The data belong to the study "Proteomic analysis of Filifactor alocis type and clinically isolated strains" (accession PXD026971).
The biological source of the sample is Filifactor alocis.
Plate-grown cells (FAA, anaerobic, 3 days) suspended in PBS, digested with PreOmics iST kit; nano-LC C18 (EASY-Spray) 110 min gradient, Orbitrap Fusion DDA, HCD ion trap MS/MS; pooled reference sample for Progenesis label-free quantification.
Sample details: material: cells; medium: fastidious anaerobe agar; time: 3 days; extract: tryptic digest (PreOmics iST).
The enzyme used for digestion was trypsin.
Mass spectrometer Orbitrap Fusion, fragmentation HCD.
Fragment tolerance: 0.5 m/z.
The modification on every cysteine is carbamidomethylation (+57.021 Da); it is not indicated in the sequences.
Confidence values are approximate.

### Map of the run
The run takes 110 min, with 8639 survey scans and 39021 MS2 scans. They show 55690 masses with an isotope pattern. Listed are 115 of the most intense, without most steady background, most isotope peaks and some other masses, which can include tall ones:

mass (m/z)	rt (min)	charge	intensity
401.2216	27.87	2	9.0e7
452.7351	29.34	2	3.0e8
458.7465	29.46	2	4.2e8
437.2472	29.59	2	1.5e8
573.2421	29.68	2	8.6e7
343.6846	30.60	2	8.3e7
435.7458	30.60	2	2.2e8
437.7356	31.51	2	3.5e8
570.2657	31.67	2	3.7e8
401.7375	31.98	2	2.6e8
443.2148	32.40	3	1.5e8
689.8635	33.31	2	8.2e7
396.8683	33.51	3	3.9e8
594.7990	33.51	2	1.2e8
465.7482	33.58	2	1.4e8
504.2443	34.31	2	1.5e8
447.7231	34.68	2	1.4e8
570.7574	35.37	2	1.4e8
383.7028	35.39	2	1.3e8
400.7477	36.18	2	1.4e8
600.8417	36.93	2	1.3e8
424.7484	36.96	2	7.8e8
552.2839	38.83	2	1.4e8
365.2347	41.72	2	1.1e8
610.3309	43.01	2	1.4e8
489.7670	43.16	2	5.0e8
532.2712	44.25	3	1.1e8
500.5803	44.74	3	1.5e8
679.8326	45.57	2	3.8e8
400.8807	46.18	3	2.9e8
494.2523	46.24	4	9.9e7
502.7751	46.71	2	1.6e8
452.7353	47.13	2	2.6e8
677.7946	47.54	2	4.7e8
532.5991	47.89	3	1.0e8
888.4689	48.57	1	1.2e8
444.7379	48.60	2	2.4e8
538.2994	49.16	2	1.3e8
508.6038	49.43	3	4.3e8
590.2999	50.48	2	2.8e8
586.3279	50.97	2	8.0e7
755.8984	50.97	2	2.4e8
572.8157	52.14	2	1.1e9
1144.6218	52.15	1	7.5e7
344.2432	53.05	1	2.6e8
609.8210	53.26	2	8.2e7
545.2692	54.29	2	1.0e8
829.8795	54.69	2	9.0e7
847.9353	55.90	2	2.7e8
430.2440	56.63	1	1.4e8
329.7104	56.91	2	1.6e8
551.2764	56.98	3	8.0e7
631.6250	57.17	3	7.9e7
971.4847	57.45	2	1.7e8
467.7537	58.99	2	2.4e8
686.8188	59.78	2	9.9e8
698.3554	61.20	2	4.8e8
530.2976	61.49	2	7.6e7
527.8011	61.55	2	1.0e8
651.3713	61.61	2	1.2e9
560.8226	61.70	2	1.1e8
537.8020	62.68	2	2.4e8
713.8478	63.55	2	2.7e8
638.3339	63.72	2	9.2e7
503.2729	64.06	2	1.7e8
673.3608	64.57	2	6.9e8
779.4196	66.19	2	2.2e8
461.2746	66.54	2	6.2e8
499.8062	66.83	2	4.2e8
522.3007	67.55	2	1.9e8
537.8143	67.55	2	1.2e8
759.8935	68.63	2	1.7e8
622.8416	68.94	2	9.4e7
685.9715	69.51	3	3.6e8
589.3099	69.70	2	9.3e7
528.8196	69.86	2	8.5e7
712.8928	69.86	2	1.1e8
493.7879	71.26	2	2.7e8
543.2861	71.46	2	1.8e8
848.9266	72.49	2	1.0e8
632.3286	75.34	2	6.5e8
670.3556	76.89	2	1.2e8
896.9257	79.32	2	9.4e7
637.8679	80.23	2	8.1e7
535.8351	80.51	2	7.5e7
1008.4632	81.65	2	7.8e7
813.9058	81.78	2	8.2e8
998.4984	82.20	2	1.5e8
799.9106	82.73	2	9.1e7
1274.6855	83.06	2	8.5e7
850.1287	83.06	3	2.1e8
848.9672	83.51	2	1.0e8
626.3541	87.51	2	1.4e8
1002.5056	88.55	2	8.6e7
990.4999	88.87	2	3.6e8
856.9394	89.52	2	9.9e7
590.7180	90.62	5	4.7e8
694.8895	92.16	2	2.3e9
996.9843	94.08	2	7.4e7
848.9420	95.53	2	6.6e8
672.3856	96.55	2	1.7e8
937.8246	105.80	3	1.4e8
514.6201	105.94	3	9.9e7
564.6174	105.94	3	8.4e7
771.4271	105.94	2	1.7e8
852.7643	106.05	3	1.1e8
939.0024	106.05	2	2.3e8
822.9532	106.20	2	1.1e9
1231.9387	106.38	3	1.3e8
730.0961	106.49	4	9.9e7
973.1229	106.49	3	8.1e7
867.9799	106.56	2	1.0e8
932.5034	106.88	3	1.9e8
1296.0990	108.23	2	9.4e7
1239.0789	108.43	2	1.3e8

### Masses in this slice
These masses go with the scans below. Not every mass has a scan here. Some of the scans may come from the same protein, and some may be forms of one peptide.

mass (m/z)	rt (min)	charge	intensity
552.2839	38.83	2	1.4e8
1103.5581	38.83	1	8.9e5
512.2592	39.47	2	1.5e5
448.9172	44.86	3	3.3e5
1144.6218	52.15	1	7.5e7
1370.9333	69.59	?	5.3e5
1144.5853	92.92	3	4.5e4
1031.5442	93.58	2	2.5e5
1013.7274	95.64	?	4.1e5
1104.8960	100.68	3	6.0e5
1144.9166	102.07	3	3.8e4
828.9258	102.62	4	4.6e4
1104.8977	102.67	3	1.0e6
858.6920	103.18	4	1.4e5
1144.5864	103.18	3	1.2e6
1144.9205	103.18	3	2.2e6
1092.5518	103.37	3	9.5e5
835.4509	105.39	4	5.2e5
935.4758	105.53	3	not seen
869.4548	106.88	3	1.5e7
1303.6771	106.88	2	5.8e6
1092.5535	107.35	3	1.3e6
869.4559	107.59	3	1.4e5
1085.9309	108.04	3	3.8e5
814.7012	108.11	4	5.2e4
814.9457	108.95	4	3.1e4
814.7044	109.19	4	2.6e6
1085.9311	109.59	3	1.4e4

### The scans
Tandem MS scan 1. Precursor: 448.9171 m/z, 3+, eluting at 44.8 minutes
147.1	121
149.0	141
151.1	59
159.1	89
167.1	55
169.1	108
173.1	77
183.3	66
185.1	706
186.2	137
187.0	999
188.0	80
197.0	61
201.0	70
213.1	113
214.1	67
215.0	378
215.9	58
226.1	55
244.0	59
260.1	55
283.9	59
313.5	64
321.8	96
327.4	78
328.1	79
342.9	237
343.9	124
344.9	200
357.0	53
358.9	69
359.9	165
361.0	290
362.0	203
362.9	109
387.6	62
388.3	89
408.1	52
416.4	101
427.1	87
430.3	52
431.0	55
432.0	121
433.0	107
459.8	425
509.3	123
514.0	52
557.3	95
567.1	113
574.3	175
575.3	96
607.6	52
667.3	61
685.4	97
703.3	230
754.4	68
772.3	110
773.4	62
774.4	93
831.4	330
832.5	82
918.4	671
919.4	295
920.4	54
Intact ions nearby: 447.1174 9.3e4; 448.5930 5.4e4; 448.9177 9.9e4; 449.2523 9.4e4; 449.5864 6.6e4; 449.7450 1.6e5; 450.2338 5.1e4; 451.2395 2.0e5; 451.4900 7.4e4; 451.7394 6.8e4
Peak assignments: 185.1 (a2); 918.4 (y9); 459.8 (y9 2+); 831.4 (y8); 919.4 (y9 iso1); 703.3 (y6); 574.3 (y5); 509.3 (y10 2+); 147.1 (y1); 213.1 (b2); 567.1 (y11 2+); 416.4 (y8 2+); 321.8 (b7 2+); 557.3 (y5-NH3); 774.4 (y7); 388.3 (y3); 427.1 (b4); 832.5 (y8 iso1); 328.1 (b3); 387.6 (y7 2+); 260.1 (y2)
Best candidate: LVDVSGAEADKLK [near certain, 99%]

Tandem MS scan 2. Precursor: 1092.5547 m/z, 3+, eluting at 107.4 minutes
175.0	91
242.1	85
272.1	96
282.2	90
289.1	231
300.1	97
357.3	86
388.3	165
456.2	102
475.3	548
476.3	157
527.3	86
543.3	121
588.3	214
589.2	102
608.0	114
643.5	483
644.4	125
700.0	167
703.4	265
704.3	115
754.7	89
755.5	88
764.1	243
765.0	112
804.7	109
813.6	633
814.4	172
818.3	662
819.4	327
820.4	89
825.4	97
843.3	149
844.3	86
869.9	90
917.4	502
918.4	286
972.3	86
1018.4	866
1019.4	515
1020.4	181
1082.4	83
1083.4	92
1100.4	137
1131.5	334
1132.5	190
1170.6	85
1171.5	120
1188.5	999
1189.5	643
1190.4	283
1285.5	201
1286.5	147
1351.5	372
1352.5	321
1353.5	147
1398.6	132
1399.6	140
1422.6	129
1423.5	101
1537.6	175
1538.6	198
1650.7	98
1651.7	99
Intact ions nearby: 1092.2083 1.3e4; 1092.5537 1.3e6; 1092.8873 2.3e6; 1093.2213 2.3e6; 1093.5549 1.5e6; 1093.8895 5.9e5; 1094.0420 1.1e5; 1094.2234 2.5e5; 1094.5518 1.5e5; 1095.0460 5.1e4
Peak assignments: 1188.5 (y11); 1018.4 (y9); 818.3 (y7); 1189.5 (y11 iso1); 813.6 (b17 2+); 475.3 (y4); 1019.4 (y9 iso1); 917.4 (y8); 643.5 (b14 2+); 1351.5 (y12); 1131.5 (y10); 819.4 (y7 iso1); 1352.5 (y12 iso1); 918.4 (y8 iso1); 703.4 (y6); 764.1 (b16 2+); 289.1 (y2); 588.3 (y5); 1285.5 (b14); 1538.6 (y14 iso1); 1132.5 (y10 iso1); 1537.6 (y14); 388.3 (y3); 476.3 (y4 iso1); 843.3 (b10); 1286.5 (b14 iso1); 1399.6 (b15 iso1); 1100.4 (b12); 1398.6 (b15); 1422.6 (y13); 543.3 (b6); 704.3 (y6 iso1); 589.2 (y5 iso1); 1423.5 (y13 iso1); 1651.7 (y15 iso1); 1650.7 (y15); 300.1 (b3); 825.4 (b10-H2O); 1083.4 (b12-NH3); 175.0 (y1); 869.9 (b18 2+); 282.2 (b3-H2O); 357.3 (b4); 844.3 (b10 iso1); 972.3 (b11); 1170.6 (y11-H2O); 1082.4 (b12-H2O)
Best candidate: VSIGDAGSGVEQNALQVLDAYGLTVDDISVNR [near certain, 99%]

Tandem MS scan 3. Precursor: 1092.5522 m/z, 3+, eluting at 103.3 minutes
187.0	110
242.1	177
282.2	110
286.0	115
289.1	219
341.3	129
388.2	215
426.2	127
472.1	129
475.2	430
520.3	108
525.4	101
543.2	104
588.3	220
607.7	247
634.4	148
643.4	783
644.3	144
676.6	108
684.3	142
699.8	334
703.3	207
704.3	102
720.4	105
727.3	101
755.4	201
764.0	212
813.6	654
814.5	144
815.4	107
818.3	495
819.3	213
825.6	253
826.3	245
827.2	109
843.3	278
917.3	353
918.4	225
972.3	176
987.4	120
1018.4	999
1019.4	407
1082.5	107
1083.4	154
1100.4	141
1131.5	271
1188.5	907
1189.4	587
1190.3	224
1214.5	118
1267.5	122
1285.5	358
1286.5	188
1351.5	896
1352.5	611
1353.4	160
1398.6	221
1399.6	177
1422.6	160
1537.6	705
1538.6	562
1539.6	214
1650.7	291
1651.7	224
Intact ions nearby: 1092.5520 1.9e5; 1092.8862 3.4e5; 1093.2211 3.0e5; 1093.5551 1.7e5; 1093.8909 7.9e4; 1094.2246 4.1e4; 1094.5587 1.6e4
Same precursor as scan 2, but 4 min earlier. Recurring here: that scan's y8, y9, y10, y11, y12, y13, y14 and y15.
Peak assignments: 1018.4 (y9); 1188.5 (y11); 1351.5 (y12); 643.4 (b14 2+); 1537.6 (y14); 813.6 (b17 2+); 1352.5 (y12 iso1); 1189.4 (y11 iso1); 1538.6 (y14 iso1); 818.3 (y7); 475.2 (y4); 1019.4 (y9 iso1); 1285.5 (b14); 917.3 (y8); 699.8 (b15 2+); 1650.7 (y15); 843.3 (b10); 1131.5 (y10); 607.7 (b13 2+); 826.3 (y15 2+ or b10-NH3); 918.4 (y8 iso1); 1651.7 (y15 iso1); 1398.6 (b15); 588.3 (y5); 289.1 (y2); 388.2 (y3); 819.3 (y7 iso1); 764.0 (b16 2+); 703.3 (y6); 1286.5 (b14 iso1); 1399.6 (b15 iso1); 972.3 (b11); 1422.6 (y13); 1083.4 (b12-NH3); 1100.4 (b12); 472.1 (b5); 1267.5 (b14-H2O); 1214.5 (b13); 282.2 (b3-H2O); 187.0 (b2); 1082.5 (b12-H2O); 543.2 (b6); 704.3 (y6 iso1)
Best candidate: VSIGDAGSGVEQNALQVLDAYGLTVDDISVNR [near certain, 99%]

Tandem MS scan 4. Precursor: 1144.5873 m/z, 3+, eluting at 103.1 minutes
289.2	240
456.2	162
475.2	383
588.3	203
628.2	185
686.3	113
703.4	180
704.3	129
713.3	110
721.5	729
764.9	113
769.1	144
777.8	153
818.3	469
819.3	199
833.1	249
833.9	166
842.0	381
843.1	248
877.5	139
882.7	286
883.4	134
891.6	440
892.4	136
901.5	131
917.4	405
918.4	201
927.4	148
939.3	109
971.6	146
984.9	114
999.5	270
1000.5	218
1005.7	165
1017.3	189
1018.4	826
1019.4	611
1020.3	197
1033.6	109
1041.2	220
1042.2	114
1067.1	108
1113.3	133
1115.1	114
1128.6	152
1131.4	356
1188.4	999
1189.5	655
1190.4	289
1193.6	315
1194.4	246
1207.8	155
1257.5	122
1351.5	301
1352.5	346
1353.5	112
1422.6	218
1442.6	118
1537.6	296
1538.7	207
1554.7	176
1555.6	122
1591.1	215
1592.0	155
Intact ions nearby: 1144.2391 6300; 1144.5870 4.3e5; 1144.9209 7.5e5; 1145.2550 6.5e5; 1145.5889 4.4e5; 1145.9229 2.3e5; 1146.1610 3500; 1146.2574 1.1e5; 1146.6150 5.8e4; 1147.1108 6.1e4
Against scan 2, the neutral mass is about 156.10 Da heavier. Recurring here: scan 2's y6, y7, y8, y9, y10, y11, y12 and y14. Shifted by that mass, divided by the ion's charge: that scan's b3 to 456.2 (b4 here), b10 to 999.5 (b11 here), b11 to 1128.6 (b12 here), b14 2+ to 721.5 (b15 2+ here), b15 to 1554.7 (b16 here).
Peak assignments: 1188.4 (y11); 1018.4 (y9); 721.5 (b15 2+); 1189.5 (y11 iso1); 1019.4 (y9 iso1); 818.3 (y7); 891.6 (b18 2+); 917.4 (y8); 475.2 (y4); 842.0 (b17 2+); 1131.4 (y10); 1352.5 (b14-H2O); 1351.5 (y12); 1537.6 (y14); 999.5 (b11); 289.2 (y2); 1041.2 (b21 2+); 1000.5 (b11 iso1); 1422.6 (y13 or b28 2+); 1538.7 (y14 iso1); 588.3 (y5); 918.4 (y8 iso1); 819.3 (y7 iso1); 628.2 (b6); 703.4 (y6); 1554.7 (b16); 1005.7 (b20 2+); 456.2 (b4); 1207.8 (b24 2+); 777.8 (b16 2+); 1128.6 (b12); 1555.6 (b16 iso1); 686.3 (y6-NH3 or b14 2+)
Best candidate: RVSIGDAGSGVEQNALQVLDAYGLTVDDISVNR [near certain, 99%]

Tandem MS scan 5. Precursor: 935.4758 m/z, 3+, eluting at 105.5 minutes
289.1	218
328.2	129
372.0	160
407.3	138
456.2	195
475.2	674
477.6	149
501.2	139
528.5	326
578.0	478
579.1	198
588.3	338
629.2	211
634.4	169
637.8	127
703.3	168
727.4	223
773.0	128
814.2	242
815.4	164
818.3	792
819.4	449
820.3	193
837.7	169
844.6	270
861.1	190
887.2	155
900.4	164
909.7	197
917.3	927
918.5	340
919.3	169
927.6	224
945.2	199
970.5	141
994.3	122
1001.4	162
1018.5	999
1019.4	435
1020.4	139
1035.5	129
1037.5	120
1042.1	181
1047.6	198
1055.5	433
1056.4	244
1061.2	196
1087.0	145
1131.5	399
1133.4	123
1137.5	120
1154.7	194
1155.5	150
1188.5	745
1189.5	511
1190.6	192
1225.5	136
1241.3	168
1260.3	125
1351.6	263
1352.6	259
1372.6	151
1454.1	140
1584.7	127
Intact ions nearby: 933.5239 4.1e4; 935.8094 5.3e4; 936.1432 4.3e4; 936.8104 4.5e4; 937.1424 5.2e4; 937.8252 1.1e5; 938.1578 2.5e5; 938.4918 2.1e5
Relative to scan 3, the neutral mass is about 471.23 Da lighter. Recurring here: scan 3's y5, y6, y7, y8, y9, y10, y11 and y12. Shifted by that mass, divided by the ion's charge: that scan's b10 to 372.0 (b5 here), b11 to 501.2 (b6 here), b12 to 629.2 (b7 here), b14 to 814.2 (b9 here), b16 2+ to 528.5 (b11 2+ here).
Peak assignments: 1018.5 (y9); 917.3 (y8); 818.3 (y7); 1188.5 (y11); 475.2 (y4); 1189.5 (y11 iso1); 578.0 (b12 2+); 819.4 (y7 iso1); 1019.4 (y9 iso1); 1055.5 (b11); 1131.5 (y10); 918.5 (y8 iso1); 588.3 (y5); 528.5 (b11 2+); 1351.6 (y12); 1352.6 (y12 iso1); 1056.4 (b11 iso1); 814.2 (b9); 727.4 (b15 2+); 289.1 (y2); 629.2 (b7); 1154.7 (b12); 837.7 (b17 2+); 634.4 (b13 2+); 703.3 (y6); 815.4 (b9 iso1); 900.4 (y8-NH3); 1001.4 (y9-NH3); 372.0 (b5); 1155.5 (b12 iso1); 501.2 (b6); 994.3 (b20 2+); 1037.5 (b11-H2O); 1137.5 (b12-NH3)
Best candidate: AGSGVEQNALQVLDAYGLTVDDISVNR [near certain, 99%]

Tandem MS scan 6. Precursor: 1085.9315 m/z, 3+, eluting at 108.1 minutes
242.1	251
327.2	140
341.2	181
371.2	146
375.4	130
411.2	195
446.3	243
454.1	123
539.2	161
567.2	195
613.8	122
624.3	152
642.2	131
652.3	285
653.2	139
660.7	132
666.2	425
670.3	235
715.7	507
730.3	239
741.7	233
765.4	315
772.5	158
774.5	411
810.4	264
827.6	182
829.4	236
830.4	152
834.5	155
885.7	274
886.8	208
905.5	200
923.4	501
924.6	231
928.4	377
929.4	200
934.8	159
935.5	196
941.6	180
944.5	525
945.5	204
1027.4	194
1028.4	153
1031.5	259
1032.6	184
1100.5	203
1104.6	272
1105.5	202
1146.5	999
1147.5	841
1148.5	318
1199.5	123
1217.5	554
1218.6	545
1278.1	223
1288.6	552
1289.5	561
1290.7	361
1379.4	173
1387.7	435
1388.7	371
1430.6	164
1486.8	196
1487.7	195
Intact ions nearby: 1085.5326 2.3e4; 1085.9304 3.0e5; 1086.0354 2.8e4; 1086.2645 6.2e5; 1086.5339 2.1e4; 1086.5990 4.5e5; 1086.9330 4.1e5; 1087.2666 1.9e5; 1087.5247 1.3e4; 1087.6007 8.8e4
Peak assignments: 1146.5 (y11); 1147.5 (y11 iso1); 1217.5 (y12); 1288.6 (y13); 944.5 (y9); 923.4 (b10-H2O); 1387.7 (y14); 774.5 (y7); 1388.7 (y14 iso1); 652.3 (b7-H2O); 885.7 (b17 2+); 1104.6 (b11); 810.4 (b9-H2O); 1031.5 (y10); 242.1 (y2-H2O); 446.3 (y4); 670.3 (b7); 924.6 (b10-H2O iso1); 945.5 (y9 iso1); 1105.5 (b11 iso1); 1486.8 (y15); 935.5 (b18 2+); 1487.7 (y15 iso1); 1032.6 (y10 iso1); 941.6 (b10); 371.2 (a4 or b8 2+); 653.2 (b7-H2O iso1); 1199.5 (y12-H2O)
Best candidate: VEGLATVASIYPEVIQVVVAADSGINTIADLK [near certain, 99%]

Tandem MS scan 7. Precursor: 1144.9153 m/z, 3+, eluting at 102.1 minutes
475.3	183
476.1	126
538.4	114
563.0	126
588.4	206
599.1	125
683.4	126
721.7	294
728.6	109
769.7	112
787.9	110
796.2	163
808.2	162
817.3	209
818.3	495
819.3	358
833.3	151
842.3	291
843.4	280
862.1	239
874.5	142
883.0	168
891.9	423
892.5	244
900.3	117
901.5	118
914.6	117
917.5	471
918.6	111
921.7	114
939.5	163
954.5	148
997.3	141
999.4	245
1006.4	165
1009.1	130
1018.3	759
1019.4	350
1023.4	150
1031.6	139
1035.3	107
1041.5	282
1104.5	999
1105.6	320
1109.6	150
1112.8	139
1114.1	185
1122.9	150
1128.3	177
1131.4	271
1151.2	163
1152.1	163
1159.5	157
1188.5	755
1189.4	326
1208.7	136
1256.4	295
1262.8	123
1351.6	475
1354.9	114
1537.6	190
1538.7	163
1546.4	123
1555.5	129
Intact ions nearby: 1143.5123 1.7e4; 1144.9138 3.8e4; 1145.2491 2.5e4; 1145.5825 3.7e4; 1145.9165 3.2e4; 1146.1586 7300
Compared with scan 4, the neutral mass is about 0.98 Da heavier. The peaks in common include scan 4's y5, y7, y8, y9, y10, y11, y12 and y14.
Peak assignments: 1018.3 (y9); 1188.5 (y11); 818.3 (y7); 1351.6 (y12); 917.5 (y8); 891.9 (b18 2+); 1019.4 (y9 iso1); 1189.4 (y11 iso1); 1256.4 (b13); 721.7 (b15 2+); 842.3 (b17 2+); 1041.5 (b21 2+); 1131.4 (y10); 999.4 (b11); 588.4 (y5); 1537.6 (y14); 1114.1 (b22-H2O 2+); 475.3 (y4); 1128.3 (b12); 883.0 (b18-H2O 2+); 1006.4 (b20 2+); 939.5 (y17 2+ or b19-H2O 2+); 1538.7 (y14 iso1); 833.3 (b17-H2O 2+); 1122.9 (b22 2+); 1031.6 (y19 2+); 1555.5 (b16); 900.3 (b10); 918.6 (y8 iso1)
Best candidate: RVSIGDAGSGVEQN(+0.98)ALQVLDAYGLTVDDISVNR [likely, 65%]; alternatively RVSIGDAGSGVEQ(+0.98)NALQVLDAYGLTVDDISVNR [long shot, 25%]
The fragments leave the site open.

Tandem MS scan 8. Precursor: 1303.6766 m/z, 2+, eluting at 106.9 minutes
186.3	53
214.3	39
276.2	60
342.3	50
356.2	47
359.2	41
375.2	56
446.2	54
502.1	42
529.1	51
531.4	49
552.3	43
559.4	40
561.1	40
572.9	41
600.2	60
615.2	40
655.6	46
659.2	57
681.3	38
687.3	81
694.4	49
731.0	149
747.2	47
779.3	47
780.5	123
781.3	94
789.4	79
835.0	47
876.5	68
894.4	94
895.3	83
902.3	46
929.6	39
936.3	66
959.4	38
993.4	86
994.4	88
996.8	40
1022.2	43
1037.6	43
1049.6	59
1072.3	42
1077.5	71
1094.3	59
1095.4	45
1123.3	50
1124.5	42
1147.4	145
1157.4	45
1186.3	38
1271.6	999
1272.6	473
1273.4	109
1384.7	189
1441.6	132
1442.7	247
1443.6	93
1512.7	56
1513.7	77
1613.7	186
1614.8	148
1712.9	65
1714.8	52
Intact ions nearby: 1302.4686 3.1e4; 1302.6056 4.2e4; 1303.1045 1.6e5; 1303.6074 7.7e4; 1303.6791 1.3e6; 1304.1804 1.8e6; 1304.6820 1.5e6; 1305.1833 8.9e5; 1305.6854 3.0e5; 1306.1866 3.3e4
Peak assignments: 1271.6 (y12); 1272.6 (y12 iso1); 1384.7 (y13); 1613.7 (y16); 1614.8 (y16 iso1); 1147.4 (b11-H2O); 1441.6 (y14); 894.4 (b8); 993.4 (b9); 789.4 (y7); 1077.5 (b10-NH3); 876.5 (b8-H2O); 1712.9 (y17); 276.2 (y2); 600.2 (b6); 1094.3 (b10); 375.2 (y3); 1512.7 (y15); 446.2 (y4); 529.1 (b5); 747.2 (b7); 1095.4 (b10 iso1); 559.4 (y5); 959.4 (y9)
Best candidate: DGQIDAFFVTAGIPNTAVTELAVTR [near certain, 99%]

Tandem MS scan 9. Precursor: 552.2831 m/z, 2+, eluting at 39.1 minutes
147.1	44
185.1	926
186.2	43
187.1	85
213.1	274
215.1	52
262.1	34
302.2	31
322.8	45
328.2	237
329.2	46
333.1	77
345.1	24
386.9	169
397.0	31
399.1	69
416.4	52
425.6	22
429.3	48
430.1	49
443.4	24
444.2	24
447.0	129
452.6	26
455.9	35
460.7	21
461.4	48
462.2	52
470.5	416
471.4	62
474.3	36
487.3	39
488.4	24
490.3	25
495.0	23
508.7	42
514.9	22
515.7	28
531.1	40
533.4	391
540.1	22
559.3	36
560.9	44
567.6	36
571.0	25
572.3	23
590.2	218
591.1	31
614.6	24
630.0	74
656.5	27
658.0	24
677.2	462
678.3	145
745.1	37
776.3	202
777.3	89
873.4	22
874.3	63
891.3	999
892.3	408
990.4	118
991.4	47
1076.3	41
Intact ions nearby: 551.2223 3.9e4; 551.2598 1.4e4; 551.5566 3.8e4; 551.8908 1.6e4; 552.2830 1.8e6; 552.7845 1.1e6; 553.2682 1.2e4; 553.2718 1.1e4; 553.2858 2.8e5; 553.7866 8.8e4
Against scan 1, this peptide measures about 241.18 Da lighter. Shared peaks include that scan's b2, b3 and y1. Moved by the same mass: that scan's y5 to 333.1 (y3 here), y6 to 462.2 (y4 here), y7 to 533.4 (y5 here), y8 to 590.2 (y6 here), y9 to 677.2 (y7 here).
Peak assignments: 891.3 (y9); 185.1 (a2); 677.2 (y7); 892.3 (y9 iso1); 533.4 (y5); 213.1 (b2); 328.2 (b3); 590.2 (y6); 776.3 (y8); 678.3 (y7 iso1); 990.4 (y10); 777.3 (y8 iso1); 333.1 (y3); 874.3 (y9-NH3); 462.2 (y4); 991.4 (y10 iso1); 147.1 (y1); 262.1 (y2); 591.1 (y6 iso1); 873.4 (y9-H2O)
Best candidate: LVDVSGAEADK [near certain, 99%]

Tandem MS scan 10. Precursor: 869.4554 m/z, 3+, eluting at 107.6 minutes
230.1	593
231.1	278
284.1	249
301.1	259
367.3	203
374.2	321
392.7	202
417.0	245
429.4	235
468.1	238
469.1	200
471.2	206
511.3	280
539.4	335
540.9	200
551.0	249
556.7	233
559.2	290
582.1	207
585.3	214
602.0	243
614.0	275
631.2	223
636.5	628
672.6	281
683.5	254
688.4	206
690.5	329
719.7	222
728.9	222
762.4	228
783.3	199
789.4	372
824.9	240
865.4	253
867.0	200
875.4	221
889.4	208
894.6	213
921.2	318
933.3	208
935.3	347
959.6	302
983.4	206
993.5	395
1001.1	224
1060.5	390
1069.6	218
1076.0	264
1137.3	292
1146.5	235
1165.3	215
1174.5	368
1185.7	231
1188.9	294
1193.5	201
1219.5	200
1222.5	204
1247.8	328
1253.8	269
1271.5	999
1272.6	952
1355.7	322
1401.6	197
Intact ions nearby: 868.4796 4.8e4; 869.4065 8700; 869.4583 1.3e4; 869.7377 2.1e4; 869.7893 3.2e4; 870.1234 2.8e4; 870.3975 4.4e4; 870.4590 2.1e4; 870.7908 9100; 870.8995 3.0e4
The same neutral mass as scan 8, at another charge. The peaks in common include scan 8's y5, y7, y9 and y12.
Peak assignments: 1271.5 (y12); 1272.6 (y12 iso1); 636.5 (y12 2+); 1060.5 (y10); 789.4 (y7); 1174.5 (y11); 374.2 (b7 2+); 959.6 (y9); 559.2 (y5); 301.1 (b3); 284.1 (b3-NH3); 824.9 (b16 2+); 582.1 (b6-H2O); 688.4 (y6); 1222.5 (b12)
Best candidate: DGQIDAFFVTAGIPNTAVTELAVTR [near certain, 99%]

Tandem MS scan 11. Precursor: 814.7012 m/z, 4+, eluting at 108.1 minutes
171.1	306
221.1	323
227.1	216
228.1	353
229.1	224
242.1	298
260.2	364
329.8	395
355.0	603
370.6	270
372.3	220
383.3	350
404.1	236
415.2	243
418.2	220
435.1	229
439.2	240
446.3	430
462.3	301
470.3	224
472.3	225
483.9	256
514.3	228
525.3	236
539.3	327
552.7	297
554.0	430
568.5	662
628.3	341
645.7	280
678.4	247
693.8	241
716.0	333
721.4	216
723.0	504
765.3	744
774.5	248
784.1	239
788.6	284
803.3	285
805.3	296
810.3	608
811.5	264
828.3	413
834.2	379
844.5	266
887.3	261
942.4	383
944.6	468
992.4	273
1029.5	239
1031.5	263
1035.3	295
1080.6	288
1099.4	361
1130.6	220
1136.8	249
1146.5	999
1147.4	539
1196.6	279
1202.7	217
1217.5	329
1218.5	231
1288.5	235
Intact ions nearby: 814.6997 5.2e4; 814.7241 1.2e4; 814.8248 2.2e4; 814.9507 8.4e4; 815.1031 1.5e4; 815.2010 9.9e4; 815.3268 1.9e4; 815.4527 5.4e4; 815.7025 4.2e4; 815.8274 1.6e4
Same neutral mass as scan 6, at another charge and at about the same time. Shared peaks include scan 6's y4, y7, y9, y10, y11, y12 and y13.
Peak assignments: 1146.5 (y11); 810.3 (parent-H2O 4+); 1147.4 (y11 iso1); 944.6 (y9); 446.3 (y4); 828.3 (b9); 260.2 (y2); 1217.5 (y12); 242.1 (y2-H2O); 1031.5 (y10); 887.3 (y8); 774.5 (y7); 1288.5 (y13); 1218.5 (y12 iso1); 470.3 (b5)
Best candidate: VEGLATVASIYPEVIQVVVAADSGINTIADLK [very likely, 90%]

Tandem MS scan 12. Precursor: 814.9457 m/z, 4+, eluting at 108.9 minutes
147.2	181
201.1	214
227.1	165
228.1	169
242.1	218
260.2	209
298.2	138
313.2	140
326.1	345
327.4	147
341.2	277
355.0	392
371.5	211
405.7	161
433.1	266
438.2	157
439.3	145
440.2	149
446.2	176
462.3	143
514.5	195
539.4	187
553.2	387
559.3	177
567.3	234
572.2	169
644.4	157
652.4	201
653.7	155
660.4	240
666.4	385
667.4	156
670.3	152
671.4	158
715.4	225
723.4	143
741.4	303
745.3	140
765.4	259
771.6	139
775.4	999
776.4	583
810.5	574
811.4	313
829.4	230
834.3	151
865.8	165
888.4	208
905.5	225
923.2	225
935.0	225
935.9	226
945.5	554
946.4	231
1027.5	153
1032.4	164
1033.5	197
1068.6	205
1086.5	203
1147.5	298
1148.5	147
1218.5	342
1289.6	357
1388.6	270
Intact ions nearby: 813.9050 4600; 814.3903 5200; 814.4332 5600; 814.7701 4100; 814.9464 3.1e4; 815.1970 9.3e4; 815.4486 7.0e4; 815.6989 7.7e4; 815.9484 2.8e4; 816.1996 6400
Relative to scan 6, the neutral mass is about 0.98 Da heavier. Shared peaks include scan 6's b7, b18 2+ and y4.
Peak assignments: 775.4 (y7); 776.4 (y7 iso1); 810.5 (parent-H2O 4+); 945.5 (y9); 553.2 (b6-H2O); 1289.6 (y13); 1218.5 (y12); 741.4 (b8); 1147.5 (y11); 1388.6 (y14); 660.4 (y6); 946.4 (y9 iso1); 905.5 (y18-H2O 2+); 935.0 (b18 2+); 242.1 (y2-H2O); 201.1 (a2); 260.2 (y2); 888.4 (y8); 1086.5 (b11-H2O); 147.2 (y1); 559.3 (y5); 446.2 (y4); 1032.4 (y10); 670.3 (b7); 1148.5 (y11 iso1); 723.4 (b8-H2O)
Best candidate: VEGLATVASIYPEVIQVVVAADSGIN(+0.98)TIADLK [very likely, 90%]

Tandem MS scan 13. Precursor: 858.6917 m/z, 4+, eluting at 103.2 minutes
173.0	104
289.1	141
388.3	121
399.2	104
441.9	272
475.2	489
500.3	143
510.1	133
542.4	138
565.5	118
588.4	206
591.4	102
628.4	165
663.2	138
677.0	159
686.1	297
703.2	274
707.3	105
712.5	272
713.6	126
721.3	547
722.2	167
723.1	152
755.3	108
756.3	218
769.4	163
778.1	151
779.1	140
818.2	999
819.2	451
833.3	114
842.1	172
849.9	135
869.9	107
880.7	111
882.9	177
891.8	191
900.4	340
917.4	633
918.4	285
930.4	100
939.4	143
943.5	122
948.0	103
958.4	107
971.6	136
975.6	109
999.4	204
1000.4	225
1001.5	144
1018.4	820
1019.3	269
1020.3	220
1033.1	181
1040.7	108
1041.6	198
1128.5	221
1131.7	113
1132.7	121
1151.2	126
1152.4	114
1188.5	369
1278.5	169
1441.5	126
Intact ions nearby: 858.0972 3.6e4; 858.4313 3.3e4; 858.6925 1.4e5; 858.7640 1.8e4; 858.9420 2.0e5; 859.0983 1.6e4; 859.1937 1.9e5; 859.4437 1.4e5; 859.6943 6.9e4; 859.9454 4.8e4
The same neutral mass as scan 4, in a different charge state and at about the same time. Recurring here: scan 4's y2, y4, y5, y6, y7, y8, y9 and y11.
Peak assignments: 818.2 (y7); 1018.4 (y9); 917.4 (y8); 721.3 (b15 2+); 475.2 (y4); 819.2 (y7 iso1); 1188.5 (y11); 900.4 (b10); 686.1 (b14 2+); 918.4 (y8 iso1); 703.2 (y6); 1019.3 (y9 iso1); 1128.5 (b12); 756.3 (b8); 588.4 (y5); 999.4 (b11); 842.1 (b17 2+); 628.4 (b6); 778.1 (b16 2+); 500.3 (b11 2+); 289.1 (y2); 1151.2 (b23 2+); 1441.5 (b15); 388.3 (y3); 948.0 (b19 2+)
Best candidate: RVSIGDAGSGVEQNALQVLDAYGLTVDDISVNR [near certain, 99%]

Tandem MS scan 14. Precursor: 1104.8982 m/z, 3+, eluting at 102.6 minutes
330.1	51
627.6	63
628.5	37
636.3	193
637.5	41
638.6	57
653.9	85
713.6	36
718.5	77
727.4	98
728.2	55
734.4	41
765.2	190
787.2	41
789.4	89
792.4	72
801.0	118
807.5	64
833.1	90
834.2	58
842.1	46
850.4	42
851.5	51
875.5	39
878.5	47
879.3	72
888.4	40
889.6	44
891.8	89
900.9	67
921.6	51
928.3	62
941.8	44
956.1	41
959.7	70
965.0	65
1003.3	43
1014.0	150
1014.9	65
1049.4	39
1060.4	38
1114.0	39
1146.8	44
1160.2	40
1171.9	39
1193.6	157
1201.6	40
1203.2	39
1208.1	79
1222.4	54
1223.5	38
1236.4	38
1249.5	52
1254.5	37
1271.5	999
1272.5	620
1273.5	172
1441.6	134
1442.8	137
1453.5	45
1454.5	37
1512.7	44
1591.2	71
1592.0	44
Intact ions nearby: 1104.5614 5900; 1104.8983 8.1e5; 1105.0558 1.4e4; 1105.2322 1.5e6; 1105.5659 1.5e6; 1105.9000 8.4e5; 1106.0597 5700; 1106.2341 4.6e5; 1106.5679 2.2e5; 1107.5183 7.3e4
Compared with scan 10, the neutral mass is about 706.33 Da heavier. The peaks in common include that scan's y7, y9, y12 and y12 2+. Shifted by that mass, divided by the ion's charge: that scan's b7 2+ to 727.4 (b14 2+ here).
Peak assignments: 1271.5 (y12); 1272.5 (y12 iso1); 636.3 (y12 2+); 1014.0 (y29 3+); 1441.6 (y14 or y27 2+); 801.0 (b15 2+); 727.4 (b14 2+); 891.8 (b17-H2O 2+); 789.4 (y7); 653.9 (b13 2+); 879.3 (b9); 959.7 (y9); 900.9 (b17 2+); 965.0 (b19 2+); 807.5 (y16 2+); 1453.5 (b14); 1512.7 (y15); 850.4 (b16 2+); 888.4 (y8); 1454.5 (b14 iso1)
Best candidate: ESGSAFKDGQIDAFFVTAGIPNTAVTELAVTR [very likely, 90%]

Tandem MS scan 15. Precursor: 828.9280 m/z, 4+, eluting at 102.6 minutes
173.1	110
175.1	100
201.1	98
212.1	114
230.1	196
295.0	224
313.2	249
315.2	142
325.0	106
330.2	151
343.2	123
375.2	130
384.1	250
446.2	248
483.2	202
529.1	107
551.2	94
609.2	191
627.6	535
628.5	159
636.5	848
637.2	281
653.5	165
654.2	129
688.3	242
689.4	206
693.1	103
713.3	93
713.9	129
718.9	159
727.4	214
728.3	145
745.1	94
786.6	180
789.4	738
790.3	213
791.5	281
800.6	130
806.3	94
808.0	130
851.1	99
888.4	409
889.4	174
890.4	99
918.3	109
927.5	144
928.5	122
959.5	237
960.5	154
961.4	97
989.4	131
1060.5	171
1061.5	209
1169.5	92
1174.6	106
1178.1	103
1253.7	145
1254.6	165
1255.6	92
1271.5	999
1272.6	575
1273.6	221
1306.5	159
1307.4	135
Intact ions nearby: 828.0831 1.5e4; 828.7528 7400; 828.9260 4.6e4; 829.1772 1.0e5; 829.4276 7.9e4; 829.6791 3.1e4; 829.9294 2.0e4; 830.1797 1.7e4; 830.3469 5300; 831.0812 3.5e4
Same neutral mass as scan 14, at another charge and at about the same time. Recurring here: that scan's b14 2+, y7, y8, y9, y12 and y12 2+.
Peak assignments: 1271.5 (y12); 636.5 (y12 2+); 789.4 (y7); 1272.6 (y12 iso1); 888.4 (y8); 446.2 (y4); 688.3 (y6); 959.5 (y9); 727.4 (b14 2+); 790.3 (y7 iso1); 889.4 (y8 iso1); 1060.5 (y10); 1254.6 (y12-NH3); 1306.5 (b13); 960.5 (y9 iso1); 1253.7 (b25-H2O 2+ or y12-H2O); 927.5 (b18-H2O 2+); 1307.4 (b13 iso1); 989.4 (b10-H2O); 375.2 (y3); 1174.6 (y11); 175.1 (y1); 1255.6 (y12-NH3 iso1)
Best candidate: ESGSAFKDGQIDAFFVTAGIPNTAVTELAVTR [near certain, 99%]

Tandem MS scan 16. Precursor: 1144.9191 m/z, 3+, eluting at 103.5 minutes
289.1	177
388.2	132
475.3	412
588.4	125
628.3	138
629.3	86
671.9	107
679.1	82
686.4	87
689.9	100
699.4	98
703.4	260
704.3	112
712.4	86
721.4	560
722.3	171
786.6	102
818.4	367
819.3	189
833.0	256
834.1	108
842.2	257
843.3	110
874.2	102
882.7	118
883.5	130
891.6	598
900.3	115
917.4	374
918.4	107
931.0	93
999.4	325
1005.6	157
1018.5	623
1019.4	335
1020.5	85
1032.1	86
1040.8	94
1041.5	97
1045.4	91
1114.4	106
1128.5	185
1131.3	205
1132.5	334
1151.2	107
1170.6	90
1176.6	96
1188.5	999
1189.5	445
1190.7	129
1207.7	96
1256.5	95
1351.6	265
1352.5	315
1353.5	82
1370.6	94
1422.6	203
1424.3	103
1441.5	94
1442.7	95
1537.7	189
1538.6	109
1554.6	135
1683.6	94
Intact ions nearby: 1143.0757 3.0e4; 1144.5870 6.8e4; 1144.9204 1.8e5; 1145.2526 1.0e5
Peak assignments: 1188.5 (y11); 1018.5 (y9); 891.6 (b18 2+); 721.4 (b15 2+); 1189.5 (y11 iso1); 475.3 (y4); 917.4 (y8); 818.4 (y7); 1019.4 (y9 iso1); 999.4 (b11); 1352.5 (b14-H2O); 1351.6 (y12); 703.4 (y6); 842.2 (b17 2+); 833.0 (b17-H2O 2+); 1131.3 (y10); 1422.6 (y13); 1537.7 (y14); 819.3 (y7 iso1); 1128.5 (b12); 289.1 (y2); 1005.6 (b20 2+); 628.3 (b6); 1554.6 (b16); 388.2 (y3); 588.4 (y5); 900.3 (b10); 704.3 (y6 iso1); 1538.6 (y14 iso1); 918.4 (y8 iso1); 1151.2 (b23 2+); 699.4 (b7); 1207.7 (b24 2+); 1256.5 (b13); 1442.7 (b15 iso1); 1040.8 (b21 2+); 1370.6 (b14); 1441.5 (b15); 1170.6 (y11-H2O); 1353.5 (b14-H2O iso1)
Best candidate: RVSIGDAGSGVEQNALQVLDAYGLTVDDISVNR selected as M+1 [very likely, 90%]

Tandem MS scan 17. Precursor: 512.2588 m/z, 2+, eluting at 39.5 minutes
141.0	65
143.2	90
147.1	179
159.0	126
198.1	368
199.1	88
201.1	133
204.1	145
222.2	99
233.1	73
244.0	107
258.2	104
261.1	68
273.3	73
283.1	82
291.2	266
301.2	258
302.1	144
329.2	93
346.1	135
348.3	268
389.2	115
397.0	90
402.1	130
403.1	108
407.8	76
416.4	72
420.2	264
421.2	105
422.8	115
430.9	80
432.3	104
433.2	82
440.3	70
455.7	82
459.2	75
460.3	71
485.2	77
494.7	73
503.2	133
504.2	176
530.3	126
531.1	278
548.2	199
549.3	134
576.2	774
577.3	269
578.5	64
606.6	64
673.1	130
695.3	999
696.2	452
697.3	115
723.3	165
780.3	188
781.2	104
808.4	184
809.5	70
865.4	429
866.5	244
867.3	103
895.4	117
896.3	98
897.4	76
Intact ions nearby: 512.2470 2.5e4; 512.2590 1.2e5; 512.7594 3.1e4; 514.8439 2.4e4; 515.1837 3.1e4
Peak assignments: 695.3 (y6); 576.2 (a6); 696.2 (y6 iso1); 865.4 (y8); 198.1 (b3-H2O); 348.3 (y6 2+); 291.2 (y3); 420.2 (y4); 301.2 (a4); 866.5 (y8 iso1); 548.2 (y5); 808.4 (y7); 147.1 (y1); 204.1 (y2); 503.2 (parent-H2O 2+); 159.0 (b2); 421.2 (y4 iso1); 329.2 (b4); 459.2 (b5-NH3); 809.5 (y7 iso1); 141.0 (b2-H2O)
Best candidate: GTGLFQESGK [near certain, 99%]

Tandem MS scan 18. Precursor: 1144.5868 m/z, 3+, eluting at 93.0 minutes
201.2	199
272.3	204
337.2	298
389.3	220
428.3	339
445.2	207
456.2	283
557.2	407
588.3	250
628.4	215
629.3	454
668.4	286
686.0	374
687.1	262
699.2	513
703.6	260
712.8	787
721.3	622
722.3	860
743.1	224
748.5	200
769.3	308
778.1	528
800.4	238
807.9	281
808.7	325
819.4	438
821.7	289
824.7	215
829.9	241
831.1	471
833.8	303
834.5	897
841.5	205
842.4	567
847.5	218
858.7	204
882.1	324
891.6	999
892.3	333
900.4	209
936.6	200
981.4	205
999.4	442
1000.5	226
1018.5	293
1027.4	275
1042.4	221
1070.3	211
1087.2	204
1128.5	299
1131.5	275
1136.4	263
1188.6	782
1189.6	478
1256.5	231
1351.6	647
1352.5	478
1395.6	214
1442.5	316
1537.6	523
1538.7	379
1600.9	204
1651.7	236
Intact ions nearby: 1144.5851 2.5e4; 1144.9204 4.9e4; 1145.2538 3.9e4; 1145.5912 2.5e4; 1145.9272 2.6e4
Same neutral mass as scan 13, at another charge, but 10 min earlier. Recurring here: that scan's b11, b12, b14 2+, b15 2+, b16 2+, y5, y9 and y11.
Peak assignments: 891.6 (b18 2+); 1188.6 (y11); 1351.6 (y12); 721.3 (b15 2+); 778.1 (b16 2+); 1537.6 (y14); 699.2 (b7); 1352.5 (y12 iso1); 1189.6 (y11 iso1); 629.3 (b13 2+); 999.4 (b11); 1538.7 (y14 iso1); 686.0 (b14 2+); 1128.5 (b12); 1018.5 (y9); 456.2 (b4); 1131.5 (y10); 588.3 (y5); 800.4 (y7-H2O); 1256.5 (b13); 1000.5 (b11 iso1); 900.4 (b10); 981.4 (b11-H2O)
Best candidate: RVSIGDAGSGVEQNALQVLDAYGLTVDDISVNR [near certain, 99%]

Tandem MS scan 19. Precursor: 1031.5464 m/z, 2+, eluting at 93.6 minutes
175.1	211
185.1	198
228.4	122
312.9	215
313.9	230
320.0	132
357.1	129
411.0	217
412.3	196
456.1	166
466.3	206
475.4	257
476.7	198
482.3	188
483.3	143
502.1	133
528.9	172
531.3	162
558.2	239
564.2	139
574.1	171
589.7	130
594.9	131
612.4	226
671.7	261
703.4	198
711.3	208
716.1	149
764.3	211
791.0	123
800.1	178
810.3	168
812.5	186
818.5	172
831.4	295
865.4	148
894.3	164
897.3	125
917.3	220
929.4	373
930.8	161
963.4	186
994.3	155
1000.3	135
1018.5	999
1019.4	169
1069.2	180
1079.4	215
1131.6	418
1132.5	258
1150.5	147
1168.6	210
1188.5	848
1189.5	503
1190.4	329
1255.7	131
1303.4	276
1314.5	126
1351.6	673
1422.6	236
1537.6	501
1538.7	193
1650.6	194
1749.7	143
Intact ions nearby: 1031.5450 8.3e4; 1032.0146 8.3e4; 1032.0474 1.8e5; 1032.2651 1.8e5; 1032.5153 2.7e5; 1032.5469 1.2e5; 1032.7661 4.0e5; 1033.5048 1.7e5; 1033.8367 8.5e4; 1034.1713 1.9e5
Relative to scan 5, this peptide measures about 742.33 Da lighter. The peaks in common include scan 5's y4, y6, y7, y8, y9, y10, y11 and y12. Moved by the same mass: that scan's b11 to 312.9 (b3 here).
Peak assignments: 1018.5 (y9); 1188.5 (y11); 1351.6 (y12); 1189.5 (y11 iso1); 1537.6 (y14); 1131.6 (y10); 1132.5 (y10 iso1); 475.4 (y4); 1422.6 (y13); 612.4 (a6); 917.3 (y8); 312.9 (b3); 175.1 (y1); 711.3 (b7); 703.4 (y6); 185.1 (b2); 1650.6 (y15); 1538.7 (y14 iso1); 818.5 (y7); 1019.4 (y9 iso1); 1749.7 (y16); 594.9 (y11 2+)
Best candidate: ALQVLDAYGLTVDDISVNR [near certain, 99%]

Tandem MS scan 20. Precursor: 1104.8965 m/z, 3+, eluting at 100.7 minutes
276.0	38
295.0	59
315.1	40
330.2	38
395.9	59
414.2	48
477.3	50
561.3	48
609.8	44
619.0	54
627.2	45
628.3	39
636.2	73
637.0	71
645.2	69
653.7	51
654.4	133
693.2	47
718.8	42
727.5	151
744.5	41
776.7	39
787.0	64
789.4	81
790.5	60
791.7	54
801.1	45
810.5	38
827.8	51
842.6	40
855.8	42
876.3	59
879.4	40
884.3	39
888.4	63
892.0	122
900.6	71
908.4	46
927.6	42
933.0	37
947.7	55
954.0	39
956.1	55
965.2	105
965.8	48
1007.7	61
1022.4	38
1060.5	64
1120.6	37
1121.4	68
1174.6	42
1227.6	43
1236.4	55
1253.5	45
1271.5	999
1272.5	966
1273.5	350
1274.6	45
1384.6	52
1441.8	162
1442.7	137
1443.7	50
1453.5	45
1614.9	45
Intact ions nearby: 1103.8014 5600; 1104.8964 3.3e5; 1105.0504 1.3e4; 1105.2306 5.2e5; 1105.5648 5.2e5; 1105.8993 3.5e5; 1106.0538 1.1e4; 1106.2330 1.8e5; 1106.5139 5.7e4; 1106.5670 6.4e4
Same precursor as scan 14, but 2 min earlier. Recurring here: that scan's b9, b13 2+, b14, b14 2+, b19 2+, y7, y8 and y12.
Peak assignments: 1271.5 (y12); 1272.5 (y12 iso1); 1441.8 (y14); 727.5 (b14 2+); 1442.7 (y14 iso1); 892.0 (b17-H2O 2+); 965.2 (b19 2+); 789.4 (y7); 1060.5 (y10); 888.4 (y8); 653.7 (b13 2+); 1453.5 (b14); 1174.6 (y11); 879.4 (b9); 1120.6 (b11)
Best candidate: ESGSAFKDGQIDAFFVTAGIPNTAVTELAVTR [very likely, 90%]

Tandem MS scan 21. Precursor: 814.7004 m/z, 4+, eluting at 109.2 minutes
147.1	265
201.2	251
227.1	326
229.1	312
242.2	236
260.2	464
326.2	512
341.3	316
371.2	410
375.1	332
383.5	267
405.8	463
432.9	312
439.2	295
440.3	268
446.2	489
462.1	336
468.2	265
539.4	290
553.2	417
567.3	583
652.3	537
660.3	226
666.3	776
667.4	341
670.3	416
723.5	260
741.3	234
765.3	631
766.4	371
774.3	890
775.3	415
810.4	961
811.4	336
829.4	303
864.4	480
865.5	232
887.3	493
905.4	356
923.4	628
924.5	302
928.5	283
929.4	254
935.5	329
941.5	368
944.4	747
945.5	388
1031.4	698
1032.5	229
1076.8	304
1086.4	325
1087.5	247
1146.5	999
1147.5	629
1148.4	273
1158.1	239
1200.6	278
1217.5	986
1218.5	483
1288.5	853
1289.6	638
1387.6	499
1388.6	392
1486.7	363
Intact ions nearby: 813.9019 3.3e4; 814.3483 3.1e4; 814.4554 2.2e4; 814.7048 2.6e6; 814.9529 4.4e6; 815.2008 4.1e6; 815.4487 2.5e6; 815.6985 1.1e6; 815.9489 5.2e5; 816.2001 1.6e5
The same neutral mass as scan 6, at another charge. The peaks in common include scan 6's y7, y9, y10, y11, y12, y13, y14 and y15.
Peak assignments: 1146.5 (y11); 1217.5 (y12); 774.3 (y7); 1288.5 (y13); 944.4 (y9); 1031.4 (y10); 1289.6 (y13 iso1); 1147.5 (y11 iso1); 923.4 (b10-H2O); 652.3 (b7-H2O); 1387.6 (y14); 887.3 (y8); 446.2 (y4); 1218.5 (y12 iso1); 260.2 (y2); 670.3 (b7); 775.3 (y7 iso1); 1388.6 (y14 iso1); 945.5 (y9 iso1); 941.5 (b10); 1486.7 (y15); 375.1 (y3); 935.5 (b18 2+); 229.1 (b2); 1076.8 (y21 2+); 924.5 (b10-H2O iso1); 1200.6 (y12-NH3); 147.1 (y1); 201.2 (a2); 1158.1 (y22 2+); 242.2 (y2-H2O); 741.3 (b8); 1032.5 (y10 iso1); 660.3 (y6)
Best candidate: VEGLATVASIYPEVIQVVVAADSGINTIADLK [near certain, 99%]

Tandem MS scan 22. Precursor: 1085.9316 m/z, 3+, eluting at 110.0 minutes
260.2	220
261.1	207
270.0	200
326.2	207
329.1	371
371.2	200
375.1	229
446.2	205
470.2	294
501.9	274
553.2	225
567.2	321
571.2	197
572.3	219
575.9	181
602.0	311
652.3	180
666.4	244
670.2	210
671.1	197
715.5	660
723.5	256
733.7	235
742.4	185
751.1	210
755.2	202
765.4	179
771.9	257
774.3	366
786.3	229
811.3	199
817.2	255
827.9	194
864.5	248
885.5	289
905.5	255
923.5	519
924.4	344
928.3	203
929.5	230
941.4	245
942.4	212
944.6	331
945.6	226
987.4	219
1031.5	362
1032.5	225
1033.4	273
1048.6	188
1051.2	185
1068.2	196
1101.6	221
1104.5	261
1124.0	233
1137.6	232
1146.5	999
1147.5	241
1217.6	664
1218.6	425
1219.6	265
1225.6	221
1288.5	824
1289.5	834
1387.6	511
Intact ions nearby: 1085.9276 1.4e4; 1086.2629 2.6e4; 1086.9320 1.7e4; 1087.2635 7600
The same precursor as scan 6, but 2 min later. Shared peaks include scan 6's y4, y7, y9, y10, y11, y12, y13 and y14.
Peak assignments: 1146.5 (y11); 1289.5 (b26-H2O 2+); 1288.5 (y13); 1217.6 (y12); 715.5 (b14 2+); 923.5 (b10-H2O); 1387.6 (y14); 1218.6 (y12 iso1); 774.3 (y7); 1031.5 (y10); 924.4 (b10-H2O iso1); 944.6 (y9); 470.2 (b5); 885.5 (b17 2+); 1104.5 (b11); 941.4 (b10); 1147.5 (y11 iso1); 375.1 (y3); 945.6 (y9 iso1); 1032.5 (y10 iso1); 553.2 (b6-H2O); 260.2 (y2); 670.2 (b7); 446.2 (y4); 371.2 (a4 or b8 2+); 571.2 (b6); 652.3 (b7-H2O)
Best candidate: VEGLATVASIYPEVIQVVVAADSGINTIADLK [very likely, 90%]

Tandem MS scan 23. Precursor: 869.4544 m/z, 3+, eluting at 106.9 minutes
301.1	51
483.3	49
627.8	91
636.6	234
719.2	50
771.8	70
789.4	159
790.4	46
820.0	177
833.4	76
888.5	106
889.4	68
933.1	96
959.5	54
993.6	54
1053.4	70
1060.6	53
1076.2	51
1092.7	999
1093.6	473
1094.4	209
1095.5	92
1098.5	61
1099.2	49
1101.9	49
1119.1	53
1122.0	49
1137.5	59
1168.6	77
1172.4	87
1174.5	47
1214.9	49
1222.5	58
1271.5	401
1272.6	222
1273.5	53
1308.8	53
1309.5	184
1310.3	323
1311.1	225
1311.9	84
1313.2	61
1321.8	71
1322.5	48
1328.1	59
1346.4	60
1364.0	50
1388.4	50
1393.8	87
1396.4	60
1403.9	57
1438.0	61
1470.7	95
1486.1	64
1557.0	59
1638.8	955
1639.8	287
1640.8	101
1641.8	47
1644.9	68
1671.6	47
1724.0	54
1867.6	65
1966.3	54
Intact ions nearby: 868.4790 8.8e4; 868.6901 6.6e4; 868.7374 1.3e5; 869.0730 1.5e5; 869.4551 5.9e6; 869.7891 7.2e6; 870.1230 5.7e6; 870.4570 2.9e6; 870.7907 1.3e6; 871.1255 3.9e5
The same neutral mass as scan 8, in a different charge state and at about the same time. The peaks in common include that scan's b9, y7, y9 and y12.
Peak assignments: 1271.5 (y12); 636.6 (y12 2+); 1272.6 (y12 iso1); 789.4 (y7); 888.5 (y8); 627.8 (y12-NH3 2+ or y12-H2O 2+); 889.4 (y8 iso1); 1137.5 (a11); 1222.5 (b12); 993.6 (b9); 959.5 (y9); 1060.6 (y10); 301.1 (b3); 719.2 (a7); 1174.5 (y11); 790.4 (y7 iso1)
Best candidate: DGQIDAFFVTAGIPNTAVTELAVTR [very likely, 90%]

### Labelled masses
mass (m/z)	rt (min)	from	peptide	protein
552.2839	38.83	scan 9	LVDVSGAEADK	TRAP transporter solute receptor, TAXI family (D6GPT1)
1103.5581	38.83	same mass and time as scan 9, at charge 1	LVDVSGAEADK	TRAP transporter solute receptor, TAXI family (D6GPT1)
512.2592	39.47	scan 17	GTGLFQESGK	TRAP transporter solute receptor, TAXI family (D6GPT1)
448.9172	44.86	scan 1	LVDVSGAEADKLK	TRAP transporter solute receptor, TAXI family (D6GPT1)
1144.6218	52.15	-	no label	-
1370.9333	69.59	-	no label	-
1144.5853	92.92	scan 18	RVSIGDAGSGVEQNALQVLDAYGLTVDDISVNR	TRAP transporter solute receptor, TAXI family (D6GPT1)
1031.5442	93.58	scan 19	ALQVLDAYGLTVDDISVNR	TRAP transporter solute receptor, TAXI family (D6GPT1)
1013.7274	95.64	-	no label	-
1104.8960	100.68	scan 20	ESGSAFKDGQIDAFFVTAGIPNTAVTELAVTR	TRAP transporter solute receptor, TAXI family (D6GPT1)
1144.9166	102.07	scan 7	RVSIGDAGSGVEQN(+0.98)ALQVLDAYGLTVDDISVNR (site uncertain)	TRAP transporter solute receptor, TAXI family (D6GPT1)
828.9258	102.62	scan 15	ESGSAFKDGQIDAFFVTAGIPNTAVTELAVTR	TRAP transporter solute receptor, TAXI family (D6GPT1)
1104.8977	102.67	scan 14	ESGSAFKDGQIDAFFVTAGIPNTAVTELAVTR	TRAP transporter solute receptor, TAXI family (D6GPT1)
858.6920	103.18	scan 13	RVSIGDAGSGVEQNALQVLDAYGLTVDDISVNR	TRAP transporter solute receptor, TAXI family (D6GPT1)
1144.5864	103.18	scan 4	RVSIGDAGSGVEQNALQVLDAYGLTVDDISVNR	TRAP transporter solute receptor, TAXI family (D6GPT1)
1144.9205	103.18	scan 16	RVSIGDAGSGVEQNALQVLDAYGLTVDDISVNR selected as M+1	TRAP transporter solute receptor, TAXI family (D6GPT1)
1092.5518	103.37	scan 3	VSIGDAGSGVEQNALQVLDAYGLTVDDISVNR	TRAP transporter solute receptor, TAXI family (D6GPT1)
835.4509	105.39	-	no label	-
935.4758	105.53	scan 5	AGSGVEQNALQVLDAYGLTVDDISVNR	TRAP transporter solute receptor, TAXI family (D6GPT1)
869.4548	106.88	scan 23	DGQIDAFFVTAGIPNTAVTELAVTR	TRAP transporter solute receptor, TAXI family (D6GPT1)
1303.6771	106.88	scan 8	DGQIDAFFVTAGIPNTAVTELAVTR	TRAP transporter solute receptor, TAXI family (D6GPT1)
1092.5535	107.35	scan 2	VSIGDAGSGVEQNALQVLDAYGLTVDDISVNR	TRAP transporter solute receptor, TAXI family (D6GPT1)
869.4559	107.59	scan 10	DGQIDAFFVTAGIPNTAVTELAVTR	TRAP transporter solute receptor, TAXI family (D6GPT1)
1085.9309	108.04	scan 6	VEGLATVASIYPEVIQVVVAADSGINTIADLK	TRAP transporter solute receptor, TAXI family (D6GPT1)
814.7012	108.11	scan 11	VEGLATVASIYPEVIQVVVAADSGINTIADLK	TRAP transporter solute receptor, TAXI family (D6GPT1)
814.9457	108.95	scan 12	VEGLATVASIYPEVIQVVVAADSGIN(+0.98)TIADLK	TRAP transporter solute receptor, TAXI family (D6GPT1)
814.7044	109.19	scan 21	VEGLATVASIYPEVIQVVVAADSGINTIADLK	TRAP transporter solute receptor, TAXI family (D6GPT1)
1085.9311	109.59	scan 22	VEGLATVASIYPEVIQVVVAADSGINTIADLK	TRAP transporter solute receptor, TAXI family (D6GPT1)

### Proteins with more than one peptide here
- Scans 1, 2, 3, 4, 5, 6, 7, 8, 9, 10, 11, 12, 13, 14, 15, 16, 17, 18, 19, 20, 21, 22 and 23: 10 peptides of TRAP transporter solute receptor, TAXI family (HMPREF0389_00704, D6GPT1). These scans cover residues 116-157, 160-192, 197-228 and 232-244 of its 337 residues.